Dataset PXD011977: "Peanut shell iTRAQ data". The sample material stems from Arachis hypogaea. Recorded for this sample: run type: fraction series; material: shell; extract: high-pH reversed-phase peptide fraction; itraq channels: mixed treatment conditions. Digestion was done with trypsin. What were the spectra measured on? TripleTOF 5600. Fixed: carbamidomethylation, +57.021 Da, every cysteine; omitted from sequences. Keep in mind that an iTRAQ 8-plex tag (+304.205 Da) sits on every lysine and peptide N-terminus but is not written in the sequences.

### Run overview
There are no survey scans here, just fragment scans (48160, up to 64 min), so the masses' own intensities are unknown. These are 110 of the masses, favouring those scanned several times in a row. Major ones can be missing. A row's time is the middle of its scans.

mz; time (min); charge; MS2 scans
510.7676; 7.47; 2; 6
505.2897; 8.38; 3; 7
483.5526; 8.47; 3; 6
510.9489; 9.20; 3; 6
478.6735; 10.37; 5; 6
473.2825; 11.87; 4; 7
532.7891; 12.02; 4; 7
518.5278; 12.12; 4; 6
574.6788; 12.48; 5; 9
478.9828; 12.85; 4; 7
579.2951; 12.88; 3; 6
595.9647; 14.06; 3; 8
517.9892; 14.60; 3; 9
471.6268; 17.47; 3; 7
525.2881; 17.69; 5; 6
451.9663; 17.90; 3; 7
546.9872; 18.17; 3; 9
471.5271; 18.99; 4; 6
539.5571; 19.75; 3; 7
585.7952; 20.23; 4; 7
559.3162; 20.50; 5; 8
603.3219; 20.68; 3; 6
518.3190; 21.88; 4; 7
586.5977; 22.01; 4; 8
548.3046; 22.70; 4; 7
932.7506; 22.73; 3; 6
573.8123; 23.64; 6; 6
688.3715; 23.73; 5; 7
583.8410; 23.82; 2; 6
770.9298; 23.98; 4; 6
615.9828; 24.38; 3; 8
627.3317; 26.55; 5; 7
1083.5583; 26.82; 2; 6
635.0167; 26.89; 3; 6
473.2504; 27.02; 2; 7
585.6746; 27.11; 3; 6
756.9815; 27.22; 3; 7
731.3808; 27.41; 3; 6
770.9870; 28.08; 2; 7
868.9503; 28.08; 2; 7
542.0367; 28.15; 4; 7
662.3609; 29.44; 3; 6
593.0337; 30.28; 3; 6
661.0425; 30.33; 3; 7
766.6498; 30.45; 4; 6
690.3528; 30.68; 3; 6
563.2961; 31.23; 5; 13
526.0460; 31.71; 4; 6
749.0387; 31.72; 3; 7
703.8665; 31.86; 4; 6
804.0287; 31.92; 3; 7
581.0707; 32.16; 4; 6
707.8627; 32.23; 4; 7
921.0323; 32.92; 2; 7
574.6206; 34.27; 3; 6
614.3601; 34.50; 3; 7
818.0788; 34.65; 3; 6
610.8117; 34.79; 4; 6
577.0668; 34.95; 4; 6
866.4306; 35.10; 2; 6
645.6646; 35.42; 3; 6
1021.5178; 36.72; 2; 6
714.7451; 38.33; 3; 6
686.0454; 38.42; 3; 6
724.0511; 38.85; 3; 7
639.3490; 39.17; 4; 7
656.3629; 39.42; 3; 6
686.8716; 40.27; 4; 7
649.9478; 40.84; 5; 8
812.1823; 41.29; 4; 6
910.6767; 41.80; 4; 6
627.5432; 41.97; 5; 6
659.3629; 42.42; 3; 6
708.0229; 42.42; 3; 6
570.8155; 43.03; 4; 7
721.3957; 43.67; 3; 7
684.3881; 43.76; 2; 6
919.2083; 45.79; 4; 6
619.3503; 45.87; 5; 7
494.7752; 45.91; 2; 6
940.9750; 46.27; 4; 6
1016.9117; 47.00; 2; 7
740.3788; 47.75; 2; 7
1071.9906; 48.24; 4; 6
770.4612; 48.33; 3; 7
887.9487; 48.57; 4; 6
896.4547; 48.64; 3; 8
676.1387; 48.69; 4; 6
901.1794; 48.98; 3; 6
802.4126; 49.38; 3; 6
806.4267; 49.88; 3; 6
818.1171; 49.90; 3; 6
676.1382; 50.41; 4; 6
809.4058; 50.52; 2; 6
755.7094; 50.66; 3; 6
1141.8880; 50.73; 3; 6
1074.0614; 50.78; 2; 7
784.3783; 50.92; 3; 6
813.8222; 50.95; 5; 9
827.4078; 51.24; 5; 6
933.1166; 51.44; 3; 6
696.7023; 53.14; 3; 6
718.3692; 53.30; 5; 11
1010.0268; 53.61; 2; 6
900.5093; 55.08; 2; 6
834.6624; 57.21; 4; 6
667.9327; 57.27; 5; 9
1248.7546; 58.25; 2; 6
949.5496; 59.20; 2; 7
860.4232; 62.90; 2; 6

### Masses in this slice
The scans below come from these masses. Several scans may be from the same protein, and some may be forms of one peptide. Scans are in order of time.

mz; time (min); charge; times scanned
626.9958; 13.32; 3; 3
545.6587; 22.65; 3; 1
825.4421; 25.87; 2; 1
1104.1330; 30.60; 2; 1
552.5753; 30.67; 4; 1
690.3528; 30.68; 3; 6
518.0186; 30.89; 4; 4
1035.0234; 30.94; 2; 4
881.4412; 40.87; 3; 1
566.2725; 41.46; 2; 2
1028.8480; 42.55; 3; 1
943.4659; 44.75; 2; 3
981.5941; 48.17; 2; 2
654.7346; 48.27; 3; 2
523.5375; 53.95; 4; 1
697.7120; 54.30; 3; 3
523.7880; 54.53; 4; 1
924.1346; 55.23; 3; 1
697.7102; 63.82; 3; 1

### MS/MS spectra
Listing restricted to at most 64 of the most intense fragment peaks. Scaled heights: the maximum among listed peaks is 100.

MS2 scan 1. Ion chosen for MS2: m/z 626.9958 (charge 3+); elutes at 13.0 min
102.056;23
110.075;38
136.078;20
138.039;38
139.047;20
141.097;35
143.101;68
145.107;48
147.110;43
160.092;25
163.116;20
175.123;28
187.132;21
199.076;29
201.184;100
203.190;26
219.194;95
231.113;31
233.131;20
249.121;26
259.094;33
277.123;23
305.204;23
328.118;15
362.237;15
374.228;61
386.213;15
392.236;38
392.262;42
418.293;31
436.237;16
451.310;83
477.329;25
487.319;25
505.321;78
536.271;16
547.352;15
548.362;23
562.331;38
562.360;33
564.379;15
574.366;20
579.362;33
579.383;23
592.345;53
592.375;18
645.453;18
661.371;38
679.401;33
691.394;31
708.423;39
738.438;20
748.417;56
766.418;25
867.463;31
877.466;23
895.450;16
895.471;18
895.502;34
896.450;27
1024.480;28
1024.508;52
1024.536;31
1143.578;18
Labelled peaks:
- y1, 451.31
- y2, 579.38
- y3, 708.42
- b2, 505.32
- b4, 679.40
- b5, 766.42
- b6, 895.47
- b7, 1024.51
- y2-NH3, 562.36
- y3-NH3, 691.39
- b2-H2O, 487.32
- b4-H2O, 661.37
- b5-H2O, 748.42
- b6-H2O, 877.47
- a2, 477.33
- imm(E), 102.06
Best hit: SLSSSEEFEQK, 99%
From: Purple acid phosphatase (Ahy_A08g040208, A0A445BYH7)

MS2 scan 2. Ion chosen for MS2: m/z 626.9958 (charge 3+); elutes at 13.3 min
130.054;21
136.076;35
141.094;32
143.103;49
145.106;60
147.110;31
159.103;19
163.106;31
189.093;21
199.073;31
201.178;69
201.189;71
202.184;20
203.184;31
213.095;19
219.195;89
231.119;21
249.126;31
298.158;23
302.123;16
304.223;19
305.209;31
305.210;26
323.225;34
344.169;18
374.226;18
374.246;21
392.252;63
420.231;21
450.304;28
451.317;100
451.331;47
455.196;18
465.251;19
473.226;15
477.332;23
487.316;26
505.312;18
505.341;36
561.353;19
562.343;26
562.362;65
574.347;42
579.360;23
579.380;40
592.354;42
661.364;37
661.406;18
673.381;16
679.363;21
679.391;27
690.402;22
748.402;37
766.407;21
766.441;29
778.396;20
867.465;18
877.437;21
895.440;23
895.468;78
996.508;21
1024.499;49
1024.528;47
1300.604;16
Same precursor as scan 1 and at about the same time. The peaks in common include that scan's b4, b6, b7, y1 and y2.
Labelled peaks:
- y1, 451.32
- y2, 579.38
- b1, 392.25
- b3, 592.35
- b4, 679.39
- b6, 895.47
- b7, 1024.50
- b9, 1300.60
- y2-NH3, 562.34
- y3-H2O, 690.40
- b2-H2O, 487.32
- b3-H2O, 574.35
- b5-H2O, 748.40
- a2, 477.33
- a6, 867.47
- a7, 996.51
- tag ion, 305.21
Best hit: SLSSSEEFEQK, 99%
From: Purple acid phosphatase (Ahy_A08g040208, A0A445BYH7)

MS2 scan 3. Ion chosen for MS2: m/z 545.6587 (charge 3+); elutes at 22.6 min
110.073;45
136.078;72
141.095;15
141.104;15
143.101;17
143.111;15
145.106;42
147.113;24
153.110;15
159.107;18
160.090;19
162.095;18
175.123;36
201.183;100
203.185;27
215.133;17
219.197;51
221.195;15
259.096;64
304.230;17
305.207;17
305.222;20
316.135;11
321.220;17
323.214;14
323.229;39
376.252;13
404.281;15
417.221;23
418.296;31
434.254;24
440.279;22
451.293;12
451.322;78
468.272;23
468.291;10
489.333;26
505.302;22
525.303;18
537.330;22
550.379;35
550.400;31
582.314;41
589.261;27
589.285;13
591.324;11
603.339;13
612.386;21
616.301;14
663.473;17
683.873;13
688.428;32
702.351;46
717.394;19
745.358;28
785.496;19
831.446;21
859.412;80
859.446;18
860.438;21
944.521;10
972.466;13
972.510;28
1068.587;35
Labelled peaks:
- y1, 451.32
- y2, 550.38
- y3, 663.47
- b1, 468.27
- b2, 525.30
- b3, 582.31
- b5, 859.41
- b6, 972.51
- b7-NH3, 1068.59
- a1, 440.28
- imm(Y), 136.08
Best hit: YGGYNIIVK, 99%
From: Expansin-like B8 (Ahy_Scaffold1g107067, A0A444WUE6)

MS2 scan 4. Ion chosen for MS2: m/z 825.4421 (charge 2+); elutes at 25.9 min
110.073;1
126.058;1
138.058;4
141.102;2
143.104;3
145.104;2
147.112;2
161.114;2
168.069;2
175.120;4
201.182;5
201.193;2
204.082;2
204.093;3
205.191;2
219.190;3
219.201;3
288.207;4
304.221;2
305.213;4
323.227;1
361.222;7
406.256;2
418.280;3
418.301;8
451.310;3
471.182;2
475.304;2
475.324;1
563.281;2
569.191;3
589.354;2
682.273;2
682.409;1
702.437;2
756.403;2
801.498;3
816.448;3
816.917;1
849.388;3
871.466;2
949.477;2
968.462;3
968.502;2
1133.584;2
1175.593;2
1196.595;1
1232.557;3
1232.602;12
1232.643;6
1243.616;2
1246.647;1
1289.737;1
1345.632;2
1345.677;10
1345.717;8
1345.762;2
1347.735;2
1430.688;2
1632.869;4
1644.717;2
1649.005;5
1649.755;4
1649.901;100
Labelled peaks:
- y1, 175.12
- y3, 361.22
- y5, 563.28
- y11, 1175.59
- y12, 1232.64
- b1, 418.30
- b2, 475.32
- b3, 589.35
- b4, 702.44
- b5, 801.50
- precursor-H2O^2, 816.45
- tag ion, 305.21
Best hit: IGNLVNTASDVSR, 90%
From: Fibronectin type III-like domain-containing protein (Ahy_A03g010535, A0A445DMM1)

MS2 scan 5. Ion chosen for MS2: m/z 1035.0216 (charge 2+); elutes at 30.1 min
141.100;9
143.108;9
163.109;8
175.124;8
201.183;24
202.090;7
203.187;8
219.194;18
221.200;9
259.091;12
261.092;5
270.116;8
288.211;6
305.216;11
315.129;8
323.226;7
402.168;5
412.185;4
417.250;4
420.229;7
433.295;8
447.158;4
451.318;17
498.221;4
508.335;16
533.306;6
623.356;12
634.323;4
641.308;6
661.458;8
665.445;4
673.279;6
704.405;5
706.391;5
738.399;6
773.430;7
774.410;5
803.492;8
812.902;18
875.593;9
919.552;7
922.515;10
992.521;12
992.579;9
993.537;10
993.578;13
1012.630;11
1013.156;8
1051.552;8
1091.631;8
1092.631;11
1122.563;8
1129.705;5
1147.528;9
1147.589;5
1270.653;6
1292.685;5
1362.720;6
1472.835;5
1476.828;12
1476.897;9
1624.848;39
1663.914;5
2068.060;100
Labelled peaks:
- y1, 451.32
- y2, 508.34
- y3, 623.36
- y4, 738.40
- y6, 922.52
- y7, 1051.55
- y10, 1292.69
- b2, 533.31
Best hit: PMEDGLAEAIDDGK, 90%
From: Tr-type G domain-containing protein (Ahy_B08g091358, A0A444Y212)

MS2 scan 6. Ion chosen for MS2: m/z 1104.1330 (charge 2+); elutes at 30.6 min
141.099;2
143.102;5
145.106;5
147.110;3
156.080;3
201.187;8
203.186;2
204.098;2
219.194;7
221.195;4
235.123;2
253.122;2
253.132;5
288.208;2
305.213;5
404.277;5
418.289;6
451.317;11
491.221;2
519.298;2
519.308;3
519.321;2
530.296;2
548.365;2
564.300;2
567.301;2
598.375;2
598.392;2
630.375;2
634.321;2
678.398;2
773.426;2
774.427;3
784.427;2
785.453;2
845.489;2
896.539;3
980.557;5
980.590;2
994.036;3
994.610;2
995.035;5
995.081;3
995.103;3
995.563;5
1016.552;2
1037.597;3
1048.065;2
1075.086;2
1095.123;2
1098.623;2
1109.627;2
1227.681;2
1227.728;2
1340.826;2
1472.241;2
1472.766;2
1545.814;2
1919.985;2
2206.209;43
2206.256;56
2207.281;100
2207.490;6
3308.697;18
Labelled peaks:
- y1, 451.32
- y2, 598.39
- y5, 980.59
- y6, 1109.63
- b1, 404.28
- b2, 519.31
- b5, 1227.73
- tag ion, 305.21
Best hit: VDFKEPVWFK, 90%
From: Chlorophyll a-b binding protein, chloroplastic (Ahy_A03g014844, A0A445DZ22)

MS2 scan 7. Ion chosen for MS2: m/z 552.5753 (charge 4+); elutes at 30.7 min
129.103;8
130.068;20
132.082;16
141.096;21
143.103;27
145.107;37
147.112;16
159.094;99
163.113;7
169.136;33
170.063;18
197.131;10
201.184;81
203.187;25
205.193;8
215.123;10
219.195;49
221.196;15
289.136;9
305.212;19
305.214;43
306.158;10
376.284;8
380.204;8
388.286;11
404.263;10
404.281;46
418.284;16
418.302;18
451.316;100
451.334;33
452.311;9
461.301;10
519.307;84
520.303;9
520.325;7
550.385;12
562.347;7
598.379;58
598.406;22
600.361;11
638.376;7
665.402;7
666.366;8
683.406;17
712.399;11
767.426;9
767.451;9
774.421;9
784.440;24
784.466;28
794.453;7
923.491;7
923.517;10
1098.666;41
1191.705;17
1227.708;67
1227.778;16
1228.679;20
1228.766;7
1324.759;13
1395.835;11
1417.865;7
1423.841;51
Same neutral mass as scan 6, in a different charge state and at about the same time. Shared peaks include that scan's b1, b2, b5, y1 and y2.
Labelled peaks:
- y1, 451.32
- y2, 598.38
- y3, 784.47
- b1, 404.28
- b2, 519.31
- b3, 666.37
- b4, 1098.67
- b5, 1227.71
- b6, 1324.76
- b7, 1423.84
- y3-NH3, 767.45
- a1, 376.28
- a3, 638.38
- a7, 1395.84
- internal KE, 562.35
- imm(W), 159.09
- tag ion, 305.21
Best hit: VDFKEPVWFK, 99%
From: Chlorophyll a-b binding protein, chloroplastic (Ahy_A03g014844, A0A445DZ22)

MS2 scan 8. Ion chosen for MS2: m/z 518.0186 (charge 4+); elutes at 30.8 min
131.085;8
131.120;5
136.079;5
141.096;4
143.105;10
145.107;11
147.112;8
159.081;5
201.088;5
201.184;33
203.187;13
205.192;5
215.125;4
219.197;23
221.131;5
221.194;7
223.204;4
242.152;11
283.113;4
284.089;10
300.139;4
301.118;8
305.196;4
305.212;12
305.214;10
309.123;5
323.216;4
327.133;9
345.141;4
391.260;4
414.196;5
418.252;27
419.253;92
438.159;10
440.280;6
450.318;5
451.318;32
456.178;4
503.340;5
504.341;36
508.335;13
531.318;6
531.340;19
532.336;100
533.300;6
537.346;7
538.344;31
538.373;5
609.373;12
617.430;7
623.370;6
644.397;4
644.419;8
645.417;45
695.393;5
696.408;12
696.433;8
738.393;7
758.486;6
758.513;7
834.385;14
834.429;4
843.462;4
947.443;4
Same neutral mass as scan 5, in a different charge state. Recurring here: that scan's b2, y1, y2, y3 and y4.
Labelled peaks:
- y1, 451.32
- y2, 508.34
- y3, 623.37
- y4, 738.39
- b2, 533.30
- b5, 834.39
- tag ion, 305.21
Best hit: PMEDGLAEAIDDGK, 80%
From: Tr-type G domain-containing protein (Ahy_B08g091358, A0A444Y212), if the peptide is right

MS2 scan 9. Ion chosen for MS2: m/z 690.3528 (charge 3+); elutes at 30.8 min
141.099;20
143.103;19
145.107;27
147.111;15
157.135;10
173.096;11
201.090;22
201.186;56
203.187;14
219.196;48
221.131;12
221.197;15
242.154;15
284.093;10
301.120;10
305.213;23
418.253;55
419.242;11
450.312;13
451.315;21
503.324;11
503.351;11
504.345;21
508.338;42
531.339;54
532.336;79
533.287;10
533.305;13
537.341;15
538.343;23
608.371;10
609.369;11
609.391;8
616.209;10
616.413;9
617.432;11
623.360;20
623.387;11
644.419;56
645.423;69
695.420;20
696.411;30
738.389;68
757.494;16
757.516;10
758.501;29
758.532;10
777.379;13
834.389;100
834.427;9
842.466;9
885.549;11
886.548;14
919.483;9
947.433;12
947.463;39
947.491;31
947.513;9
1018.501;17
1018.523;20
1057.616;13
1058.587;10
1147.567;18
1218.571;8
Same neutral mass as scan 5, in a different charge state. Recurring here: that scan's b2, y1, y2, y3 and y4.
Labelled peaks:
- y1, 451.32
- y2, 508.34
- y3, 623.36
- y4, 738.39
- b2, 533.31
- b4, 777.38
- b5, 834.39
- b6, 947.49
- b7, 1018.52
- b8, 1147.57
- a6, 919.48
- tag ion, 305.21
Best hit: PMEDGLAEAIDDGK, 99%
From: Tr-type G domain-containing protein (Ahy_B08g091358, A0A444Y212)

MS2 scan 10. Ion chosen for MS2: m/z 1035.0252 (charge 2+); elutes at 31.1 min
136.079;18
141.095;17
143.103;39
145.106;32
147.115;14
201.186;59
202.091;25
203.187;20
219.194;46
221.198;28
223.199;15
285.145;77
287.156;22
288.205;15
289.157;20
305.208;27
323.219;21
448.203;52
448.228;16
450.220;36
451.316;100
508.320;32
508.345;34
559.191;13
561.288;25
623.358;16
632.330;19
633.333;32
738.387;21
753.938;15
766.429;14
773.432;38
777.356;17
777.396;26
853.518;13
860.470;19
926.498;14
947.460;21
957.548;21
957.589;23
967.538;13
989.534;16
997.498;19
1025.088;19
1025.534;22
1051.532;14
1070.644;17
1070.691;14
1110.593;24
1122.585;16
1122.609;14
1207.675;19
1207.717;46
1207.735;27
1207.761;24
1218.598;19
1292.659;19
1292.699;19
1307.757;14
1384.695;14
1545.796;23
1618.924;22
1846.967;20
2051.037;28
The same neutral mass as scan 9, at another charge and at about the same time. The peaks in common include that scan's y1, y2, y3 and y4.
Labelled peaks:
- y1, 451.32
- y2, 508.35
- y3, 623.36
- y4, 738.39
- y8, 1122.59
- y10, 1292.70
- b9, 1218.60
Best hit: PMEDGLAEAIDDGK, 80%
From: Tr-type G domain-containing protein (Ahy_B08g091358, A0A444Y212), if the peptide is right

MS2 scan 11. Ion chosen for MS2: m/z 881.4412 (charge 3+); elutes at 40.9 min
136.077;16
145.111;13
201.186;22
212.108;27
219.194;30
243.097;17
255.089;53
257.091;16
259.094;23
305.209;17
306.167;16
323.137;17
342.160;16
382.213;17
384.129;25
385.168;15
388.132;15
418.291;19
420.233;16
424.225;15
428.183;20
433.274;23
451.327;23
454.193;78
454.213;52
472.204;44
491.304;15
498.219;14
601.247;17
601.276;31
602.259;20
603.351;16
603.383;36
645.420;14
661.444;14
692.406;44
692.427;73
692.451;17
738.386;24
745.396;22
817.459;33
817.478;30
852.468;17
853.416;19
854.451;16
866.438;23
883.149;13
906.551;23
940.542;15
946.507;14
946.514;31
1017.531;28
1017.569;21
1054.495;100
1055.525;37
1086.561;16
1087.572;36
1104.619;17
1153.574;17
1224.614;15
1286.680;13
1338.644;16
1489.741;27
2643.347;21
Labelled peaks:
- y6, 738.39
- y7, 853.42
- y9, 1054.50
- y10, 1153.57
- y11, 1224.61
- y12, 1338.64
- b1, 433.27
- b3, 603.38
- b5, 817.48
- b6, 946.51
- b7, 1017.57
- b8-H2O, 1086.56
- b8-NH3, 1087.57
- b10-H2O, 1286.68
Best hit: QGLVDEASVTNAVSNN[Deamidated]FATLMR, 50%; alternatively QGLVDEASVTNAVSN[Deamidated]NFATLMR, 10%
The site of the modification is ambiguous.
From: Fibronectin type III-like domain-containing protein (Ahy_A03g010535, A0A445DMM1), if the peptide is right

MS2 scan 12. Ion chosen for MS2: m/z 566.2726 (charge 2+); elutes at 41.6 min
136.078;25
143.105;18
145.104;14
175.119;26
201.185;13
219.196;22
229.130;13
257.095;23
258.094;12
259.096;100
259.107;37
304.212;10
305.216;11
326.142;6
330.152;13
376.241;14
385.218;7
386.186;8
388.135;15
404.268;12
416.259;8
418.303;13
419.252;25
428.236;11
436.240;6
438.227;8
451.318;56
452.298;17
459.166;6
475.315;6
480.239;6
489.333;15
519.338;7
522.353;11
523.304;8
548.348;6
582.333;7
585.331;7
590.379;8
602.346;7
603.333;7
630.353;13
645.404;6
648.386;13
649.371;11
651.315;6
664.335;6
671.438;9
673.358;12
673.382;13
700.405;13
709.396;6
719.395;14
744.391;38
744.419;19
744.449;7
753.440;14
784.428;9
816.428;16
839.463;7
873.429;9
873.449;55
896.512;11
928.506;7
Labelled peaks: no assignments
Best hit: none found

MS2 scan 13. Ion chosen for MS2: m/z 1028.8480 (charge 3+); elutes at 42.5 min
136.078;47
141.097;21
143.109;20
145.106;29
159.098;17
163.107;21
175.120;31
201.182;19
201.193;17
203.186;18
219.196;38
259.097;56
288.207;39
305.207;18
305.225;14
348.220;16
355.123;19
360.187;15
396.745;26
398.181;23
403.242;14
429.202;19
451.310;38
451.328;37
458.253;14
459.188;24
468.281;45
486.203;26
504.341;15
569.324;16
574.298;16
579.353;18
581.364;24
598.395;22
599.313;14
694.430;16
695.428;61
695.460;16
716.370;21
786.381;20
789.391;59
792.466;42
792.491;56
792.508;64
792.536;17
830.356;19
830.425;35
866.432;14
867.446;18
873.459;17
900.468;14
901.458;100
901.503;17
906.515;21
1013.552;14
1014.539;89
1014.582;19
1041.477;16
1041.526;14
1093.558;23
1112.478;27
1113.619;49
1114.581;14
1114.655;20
Labelled peaks:
- y1, 451.31
- y2, 598.40
- y3, 695.43
- y3^2, 348.22
- y4, 792.49
- y4^2, 396.75
- y5, 906.52
- b1, 468.28
- b2, 569.32
- b3, 716.37
- b4, 830.43
- b5, 901.46
- b6, 1014.54
- b7, 1113.62
- y2-NH3, 581.36
- imm(Y), 136.08
- tag ion, 305.21
Best hit: YTFNALVSQQDLDDTYNPPFK, 99%
From: Fibronectin type III-like domain-containing protein (Ahy_A03g010535, A0A445DMM1)

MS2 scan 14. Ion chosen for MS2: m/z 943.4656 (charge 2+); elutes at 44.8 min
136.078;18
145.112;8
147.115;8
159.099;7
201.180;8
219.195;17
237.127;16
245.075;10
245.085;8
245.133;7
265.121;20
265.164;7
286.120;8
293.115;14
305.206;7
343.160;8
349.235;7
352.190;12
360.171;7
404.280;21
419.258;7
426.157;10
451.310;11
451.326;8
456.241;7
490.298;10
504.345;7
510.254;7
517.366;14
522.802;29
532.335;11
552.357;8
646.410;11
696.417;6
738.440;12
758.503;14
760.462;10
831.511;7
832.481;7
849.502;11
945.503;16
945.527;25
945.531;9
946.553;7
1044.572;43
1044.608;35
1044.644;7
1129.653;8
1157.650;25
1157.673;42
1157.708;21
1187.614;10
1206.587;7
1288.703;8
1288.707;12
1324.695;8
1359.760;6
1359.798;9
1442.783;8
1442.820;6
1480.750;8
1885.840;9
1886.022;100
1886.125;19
Labelled peaks:
- y3, 426.16
- b1, 404.28
- b2, 517.37
- b3, 646.41
- b4, 760.46
- b6, 945.53
- b7, 1044.61
- b8, 1157.67
- b9, 1288.71
- b10, 1359.76
- y2-H2O, 245.08
- b11-H2O, 1442.78
- imm(Y), 136.08
Best hit: VIENANVIMATYED, 99%
From: Tr-type G domain-containing protein (Ahy_B08g091358, A0A444Y212)

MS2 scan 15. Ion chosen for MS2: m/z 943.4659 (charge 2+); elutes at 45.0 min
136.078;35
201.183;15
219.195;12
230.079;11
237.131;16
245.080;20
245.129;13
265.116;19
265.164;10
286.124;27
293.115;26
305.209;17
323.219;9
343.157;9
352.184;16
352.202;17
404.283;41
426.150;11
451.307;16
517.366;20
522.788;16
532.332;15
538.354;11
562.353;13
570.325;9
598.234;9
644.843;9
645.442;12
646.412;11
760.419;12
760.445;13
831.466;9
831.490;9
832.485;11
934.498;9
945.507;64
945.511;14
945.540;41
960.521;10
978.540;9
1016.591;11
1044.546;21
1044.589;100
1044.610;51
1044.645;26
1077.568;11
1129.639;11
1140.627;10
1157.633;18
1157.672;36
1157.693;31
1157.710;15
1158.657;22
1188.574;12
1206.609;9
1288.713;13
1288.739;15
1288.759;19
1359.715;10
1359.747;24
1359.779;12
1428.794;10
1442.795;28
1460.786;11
Same precursor as scan 14 and at about the same time. The peaks in common include that scan's b3, b4, b6, b7, b8, b9, b10 and y3.
Labelled peaks:
- y3, 426.15
- y5, 598.23
- b1, 404.28
- b2, 517.37
- b3, 646.41
- b4, 760.45
- b5, 831.49
- b6, 945.54
- b7, 1044.59
- b8, 1157.69
- b9, 1288.71
- b10, 1359.75
- b11, 1460.79
- y2-H2O, 245.08
- b11-H2O, 1442.80
- imm(Y), 136.08
Best hit: VIENANVIMATYED, 99%
From: Tr-type G domain-containing protein (Ahy_B08g091358, A0A444Y212)

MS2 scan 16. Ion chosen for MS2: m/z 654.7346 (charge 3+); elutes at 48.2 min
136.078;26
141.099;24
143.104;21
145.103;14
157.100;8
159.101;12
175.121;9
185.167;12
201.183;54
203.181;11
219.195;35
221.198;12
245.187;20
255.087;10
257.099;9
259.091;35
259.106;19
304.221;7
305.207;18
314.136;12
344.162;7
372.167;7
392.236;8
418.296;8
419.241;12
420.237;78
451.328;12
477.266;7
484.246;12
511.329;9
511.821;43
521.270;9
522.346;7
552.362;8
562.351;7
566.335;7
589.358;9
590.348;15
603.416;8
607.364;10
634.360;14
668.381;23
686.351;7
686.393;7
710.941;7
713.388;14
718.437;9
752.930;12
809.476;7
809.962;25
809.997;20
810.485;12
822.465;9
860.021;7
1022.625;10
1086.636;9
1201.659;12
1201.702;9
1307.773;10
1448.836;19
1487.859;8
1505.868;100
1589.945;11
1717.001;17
Labelled peaks:
- y2, 245.19
- b1, 420.24
- b2, 477.27
- b3, 590.35
- b4, 1022.63
- b4^2, 511.82
- b7^2, 668.38
- b8, 1448.84
- b9, 1505.87
- b10^2, 810.00
- b9-H2O, 1487.86
- a1, 392.24
- a3, 562.35
Best hit: N[Deamidated]GLKPSELGLVLL, 99%
From: Glycylpeptide N-tetradecanoyltransferase (Ahy_A09g046049, A0A445BNR8)

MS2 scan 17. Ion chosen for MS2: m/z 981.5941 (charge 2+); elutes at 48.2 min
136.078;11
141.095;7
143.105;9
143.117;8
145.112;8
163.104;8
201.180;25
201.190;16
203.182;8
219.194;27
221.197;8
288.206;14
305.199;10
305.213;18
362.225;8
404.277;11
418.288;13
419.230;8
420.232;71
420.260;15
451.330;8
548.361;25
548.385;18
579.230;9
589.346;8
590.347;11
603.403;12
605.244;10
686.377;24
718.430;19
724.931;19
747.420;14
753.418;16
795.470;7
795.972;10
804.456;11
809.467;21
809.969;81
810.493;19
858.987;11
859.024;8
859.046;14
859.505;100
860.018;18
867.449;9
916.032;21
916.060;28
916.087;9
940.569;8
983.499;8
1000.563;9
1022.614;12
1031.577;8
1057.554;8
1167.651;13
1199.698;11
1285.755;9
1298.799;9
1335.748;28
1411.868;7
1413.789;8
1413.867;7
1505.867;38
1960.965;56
The same neutral mass as scan 16, in a different charge state and at about the same time. Recurring here: that scan's b1, b3 and b9.
Labelled peaks:
- y9, 940.57
- b1, 420.23
- b3, 590.35
- b7, 1335.75
- b8^2, 724.93
- b9, 1505.87
- b10^2, 809.97
- b11^2, 859.51
- b12^2, 916.06
Best hit: N[Deamidated]GLKPSELGLVLL, 99%
From: Glycylpeptide N-tetradecanoyltransferase (Ahy_A09g046049, A0A445BNR8)

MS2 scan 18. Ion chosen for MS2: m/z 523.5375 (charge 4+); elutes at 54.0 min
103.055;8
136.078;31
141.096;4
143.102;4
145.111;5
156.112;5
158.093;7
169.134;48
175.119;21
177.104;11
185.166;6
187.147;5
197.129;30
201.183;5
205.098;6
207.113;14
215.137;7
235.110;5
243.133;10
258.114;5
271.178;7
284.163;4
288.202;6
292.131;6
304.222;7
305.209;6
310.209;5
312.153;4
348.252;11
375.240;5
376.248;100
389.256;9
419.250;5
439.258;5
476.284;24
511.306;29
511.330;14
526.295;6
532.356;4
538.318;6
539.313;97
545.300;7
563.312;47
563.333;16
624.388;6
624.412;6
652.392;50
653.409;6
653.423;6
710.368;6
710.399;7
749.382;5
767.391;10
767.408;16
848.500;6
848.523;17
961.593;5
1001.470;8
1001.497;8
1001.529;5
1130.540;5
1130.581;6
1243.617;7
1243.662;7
Labelled peaks:
- y1, 175.12
- y2, 288.20
- y3, 389.26
- y4, 476.28
- y5, 563.31
- y7, 767.41
- y9, 1001.50
- y10, 1130.54
- y11, 1243.62
- b1, 376.25
- b2, 539.31
- b3, 652.39
- b5, 848.52
- b6, 961.59
- y1-NH3, 158.09
- y2-NH3, 271.18
- y5-H2O, 545.30
- y7-H2O, 749.38
- a1, 348.25
- a3, 624.41
- internal PV-CO, 169.13
- internal PV, 197.13
- internal FG, 205.10
- internal TL, 215.14
- internal IE, 243.13
- internal LPV, 310.21
- imm(Y), 136.08
- tag ion, 305.21
Best hit: AYLPVIESFGFSSTLR, 99%
From: Tr-type G domain-containing protein (Ahy_B08g091358, A0A444Y212)

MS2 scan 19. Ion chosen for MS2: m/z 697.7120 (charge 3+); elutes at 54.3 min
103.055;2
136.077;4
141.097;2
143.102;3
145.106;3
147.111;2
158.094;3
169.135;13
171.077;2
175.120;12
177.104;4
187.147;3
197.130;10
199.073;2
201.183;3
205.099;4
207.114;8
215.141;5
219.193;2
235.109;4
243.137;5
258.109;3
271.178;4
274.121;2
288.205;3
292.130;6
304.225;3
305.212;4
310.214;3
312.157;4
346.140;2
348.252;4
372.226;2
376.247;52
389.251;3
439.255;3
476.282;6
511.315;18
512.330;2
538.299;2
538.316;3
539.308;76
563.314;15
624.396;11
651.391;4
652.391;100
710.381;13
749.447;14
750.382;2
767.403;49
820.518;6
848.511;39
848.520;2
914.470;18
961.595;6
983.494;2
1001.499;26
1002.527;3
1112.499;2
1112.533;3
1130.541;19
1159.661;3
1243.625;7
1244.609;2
The same neutral mass as scan 18, at another charge and at about the same time. Recurring here: that scan's y2, y3, y4, y5, y7, y9, y10 and y11.
Labelled peaks:
- y1, 175.12
- y2, 288.21
- y3, 389.25
- y4, 476.28
- y5, 563.31
- y6, 710.38
- y7, 767.40
- y8, 914.47
- y9, 1001.50
- y10, 1130.54
- y11, 1243.63
- b1, 376.25
- b2, 539.31
- b3, 652.39
- b4, 749.45
- b5, 848.52
- b6, 961.60
- y1-NH3, 158.09
- y2-NH3, 271.18
- y3-NH3, 372.23
- y7-NH3, 750.38
- y9-H2O, 983.49
- y10-H2O, 1112.53
- b8-H2O, 1159.66
- a1, 348.25
- a2, 511.32
- a3, 624.40
- a5, 820.52
- internal SF-CO, 207.11
- internal SF, 235.11
- internal SFG, 292.13
- internal LPV, 310.21
- internal PVIE, 439.26
- imm(Y), 136.08
- tag ion, 305.21
Best hit: AYLPVIESFGFSSTLR, 99%
From: Tr-type G domain-containing protein (Ahy_B08g091358, A0A444Y212)

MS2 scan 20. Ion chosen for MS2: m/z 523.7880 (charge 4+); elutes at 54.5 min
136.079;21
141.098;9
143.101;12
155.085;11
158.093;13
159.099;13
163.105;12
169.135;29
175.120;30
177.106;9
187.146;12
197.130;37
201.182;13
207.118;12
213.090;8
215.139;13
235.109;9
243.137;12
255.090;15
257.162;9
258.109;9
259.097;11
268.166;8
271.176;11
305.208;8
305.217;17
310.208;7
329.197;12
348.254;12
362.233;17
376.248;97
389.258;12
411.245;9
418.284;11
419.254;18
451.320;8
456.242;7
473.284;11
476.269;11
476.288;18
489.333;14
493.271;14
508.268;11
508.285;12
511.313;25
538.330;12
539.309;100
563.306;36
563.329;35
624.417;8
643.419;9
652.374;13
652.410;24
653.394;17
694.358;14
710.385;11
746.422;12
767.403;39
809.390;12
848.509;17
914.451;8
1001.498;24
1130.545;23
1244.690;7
Labelled peaks:
- y1, 175.12
- y3, 389.26
- y4, 476.29
- y5, 563.31
- y6, 710.39
- y7, 767.40
- y9, 1001.50
- y10, 1130.55
- b1, 376.25
- b2, 539.31
- b3, 652.41
- b5, 848.51
- y1-NH3, 158.09
- y2-NH3, 271.18
- a1, 348.25
- a2, 511.31
- internal TL-CO, 187.15
- internal TL, 215.14
- internal SF, 235.11
Best hit: AYLPVIESFGFSSTLR picked at isotope +1, 99%
From: Tr-type G domain-containing protein (Ahy_B08g091358, A0A444Y212)

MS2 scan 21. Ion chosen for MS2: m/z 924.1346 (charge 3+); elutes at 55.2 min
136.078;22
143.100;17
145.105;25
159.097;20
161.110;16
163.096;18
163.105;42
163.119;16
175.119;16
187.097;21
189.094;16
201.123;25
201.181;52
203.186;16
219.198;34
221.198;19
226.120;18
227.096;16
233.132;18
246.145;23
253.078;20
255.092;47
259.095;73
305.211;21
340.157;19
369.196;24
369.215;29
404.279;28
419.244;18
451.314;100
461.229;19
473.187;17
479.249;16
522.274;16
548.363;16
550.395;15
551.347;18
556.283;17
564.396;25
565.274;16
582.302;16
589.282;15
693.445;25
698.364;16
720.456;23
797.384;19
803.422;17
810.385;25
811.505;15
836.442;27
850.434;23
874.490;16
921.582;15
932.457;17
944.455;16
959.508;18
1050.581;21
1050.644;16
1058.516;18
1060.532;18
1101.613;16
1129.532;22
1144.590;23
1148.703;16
Labelled peaks:
- y1, 451.31
- y2, 564.40
- b4, 797.38
- b5, 944.46
- b7, 1129.53
- tag ion, 305.21
Best hit: DYDVFNALDVMQNETFLK, 90%
From: Glycylpeptide N-tetradecanoyltransferase (Ahy_A09g046049, A0A445BNR8)

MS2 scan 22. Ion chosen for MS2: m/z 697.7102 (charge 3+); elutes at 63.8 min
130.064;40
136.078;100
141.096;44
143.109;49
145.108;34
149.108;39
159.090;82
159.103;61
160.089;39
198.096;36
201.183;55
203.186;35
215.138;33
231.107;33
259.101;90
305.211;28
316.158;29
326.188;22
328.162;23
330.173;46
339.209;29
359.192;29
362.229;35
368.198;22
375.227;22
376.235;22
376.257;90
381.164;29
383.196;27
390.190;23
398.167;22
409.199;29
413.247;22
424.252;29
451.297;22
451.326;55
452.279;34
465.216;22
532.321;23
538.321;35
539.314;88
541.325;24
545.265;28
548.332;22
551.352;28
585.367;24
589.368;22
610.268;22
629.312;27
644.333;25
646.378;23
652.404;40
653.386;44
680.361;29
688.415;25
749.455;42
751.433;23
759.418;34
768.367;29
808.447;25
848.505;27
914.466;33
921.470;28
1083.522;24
The same precursor as scan 19, but 10 min later. The peaks in common include scan 19's b1, b2, b3, b4, b5 and y8.
Labelled peaks:
- y8, 914.47
- b1, 376.26
- b2, 539.31
- b3, 652.40
- b4, 749.46
- b5, 848.51
- imm(Y), 136.08
Best hit: AYLPVIESFGFSSTLR, 90%
From: Tr-type G domain-containing protein (Ahy_B08g091358, A0A444Y212)

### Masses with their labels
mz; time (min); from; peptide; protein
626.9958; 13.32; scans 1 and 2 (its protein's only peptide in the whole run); SLSSSEEFEQK; Purple acid phosphatase (A0A445BYH7) (rests on one peptide)
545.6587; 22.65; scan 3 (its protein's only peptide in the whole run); YGGYNIIVK; Expansin-like B8 (A0A444WUE6) (rests on one peptide)
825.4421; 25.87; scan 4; IGNLVNTASDVSR; Fibronectin type III-like domain-containing protein (A0A445DMM1)
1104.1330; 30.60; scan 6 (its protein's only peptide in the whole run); VDFKEPVWFK; Chlorophyll a-b binding protein, chloroplastic (A0A445DZ22) (rests on one peptide)
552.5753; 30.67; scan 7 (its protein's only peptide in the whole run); VDFKEPVWFK; Chlorophyll a-b binding protein, chloroplastic (A0A445DZ22) (rests on one peptide)
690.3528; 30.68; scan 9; PMEDGLAEAIDDGK; Tr-type G domain-containing protein (A0A444Y212)
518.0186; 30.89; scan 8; PMEDGLAEAIDDGK (uncertain); Tr-type G domain-containing protein (A0A444Y212), if the peptide is right
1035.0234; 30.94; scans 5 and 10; PMEDGLAEAIDDGK; Tr-type G domain-containing protein (A0A444Y212)
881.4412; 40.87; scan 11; QGLVDEASVTNAVSNN[Deamidated]FATLMR (uncertain); Fibronectin type III-like domain-containing protein (A0A445DMM1), if the peptide is right
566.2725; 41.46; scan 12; unlabelled; -
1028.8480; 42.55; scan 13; YTFNALVSQQDLDDTYNPPFK; Fibronectin type III-like domain-containing protein (A0A445DMM1)
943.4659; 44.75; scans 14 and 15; VIENANVIMATYED; Tr-type G domain-containing protein (A0A444Y212)
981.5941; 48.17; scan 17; N[Deamidated]GLKPSELGLVLL; Glycylpeptide N-tetradecanoyltransferase (A0A445BNR8)
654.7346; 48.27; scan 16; N[Deamidated]GLKPSELGLVLL; Glycylpeptide N-tetradecanoyltransferase (A0A445BNR8)
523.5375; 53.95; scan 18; AYLPVIESFGFSSTLR; Tr-type G domain-containing protein (A0A444Y212)
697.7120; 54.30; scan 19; AYLPVIESFGFSSTLR; Tr-type G domain-containing protein (A0A444Y212)
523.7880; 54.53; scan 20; AYLPVIESFGFSSTLR picked at isotope +1; Tr-type G domain-containing protein (A0A444Y212)
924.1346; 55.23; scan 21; DYDVFNALDVMQNETFLK; Glycylpeptide N-tetradecanoyltransferase (A0A445BNR8)
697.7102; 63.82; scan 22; AYLPVIESFGFSSTLR; Tr-type G domain-containing protein (A0A444Y212)

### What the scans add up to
- Scans 4 and 13: 2 peptides of Fibronectin type III-like domain-containing protein (Ahy_A03g010535, A0A445DMM1). These scans cover residues 90-102 and 247-267 of its 785 residues. Scan 11 may belong here too.
- Scans 5, 9, 14, 15, 18, 19, 20 and 22: 3 peptides of Tr-type G domain-containing protein (Ahy_B08g091358, A0A444Y212). These scans cover residues 310-323, 722-735 and 900-915 of its 972 residues. Scans 8 and 10 may belong here too.
- Scans 16, 17 and 21: 2 peptides of Glycylpeptide N-tetradecanoyltransferase (Ahy_A09g046049, A0A445BNR8). These scans cover residues 397-414 and 436-448 of its 448 residues.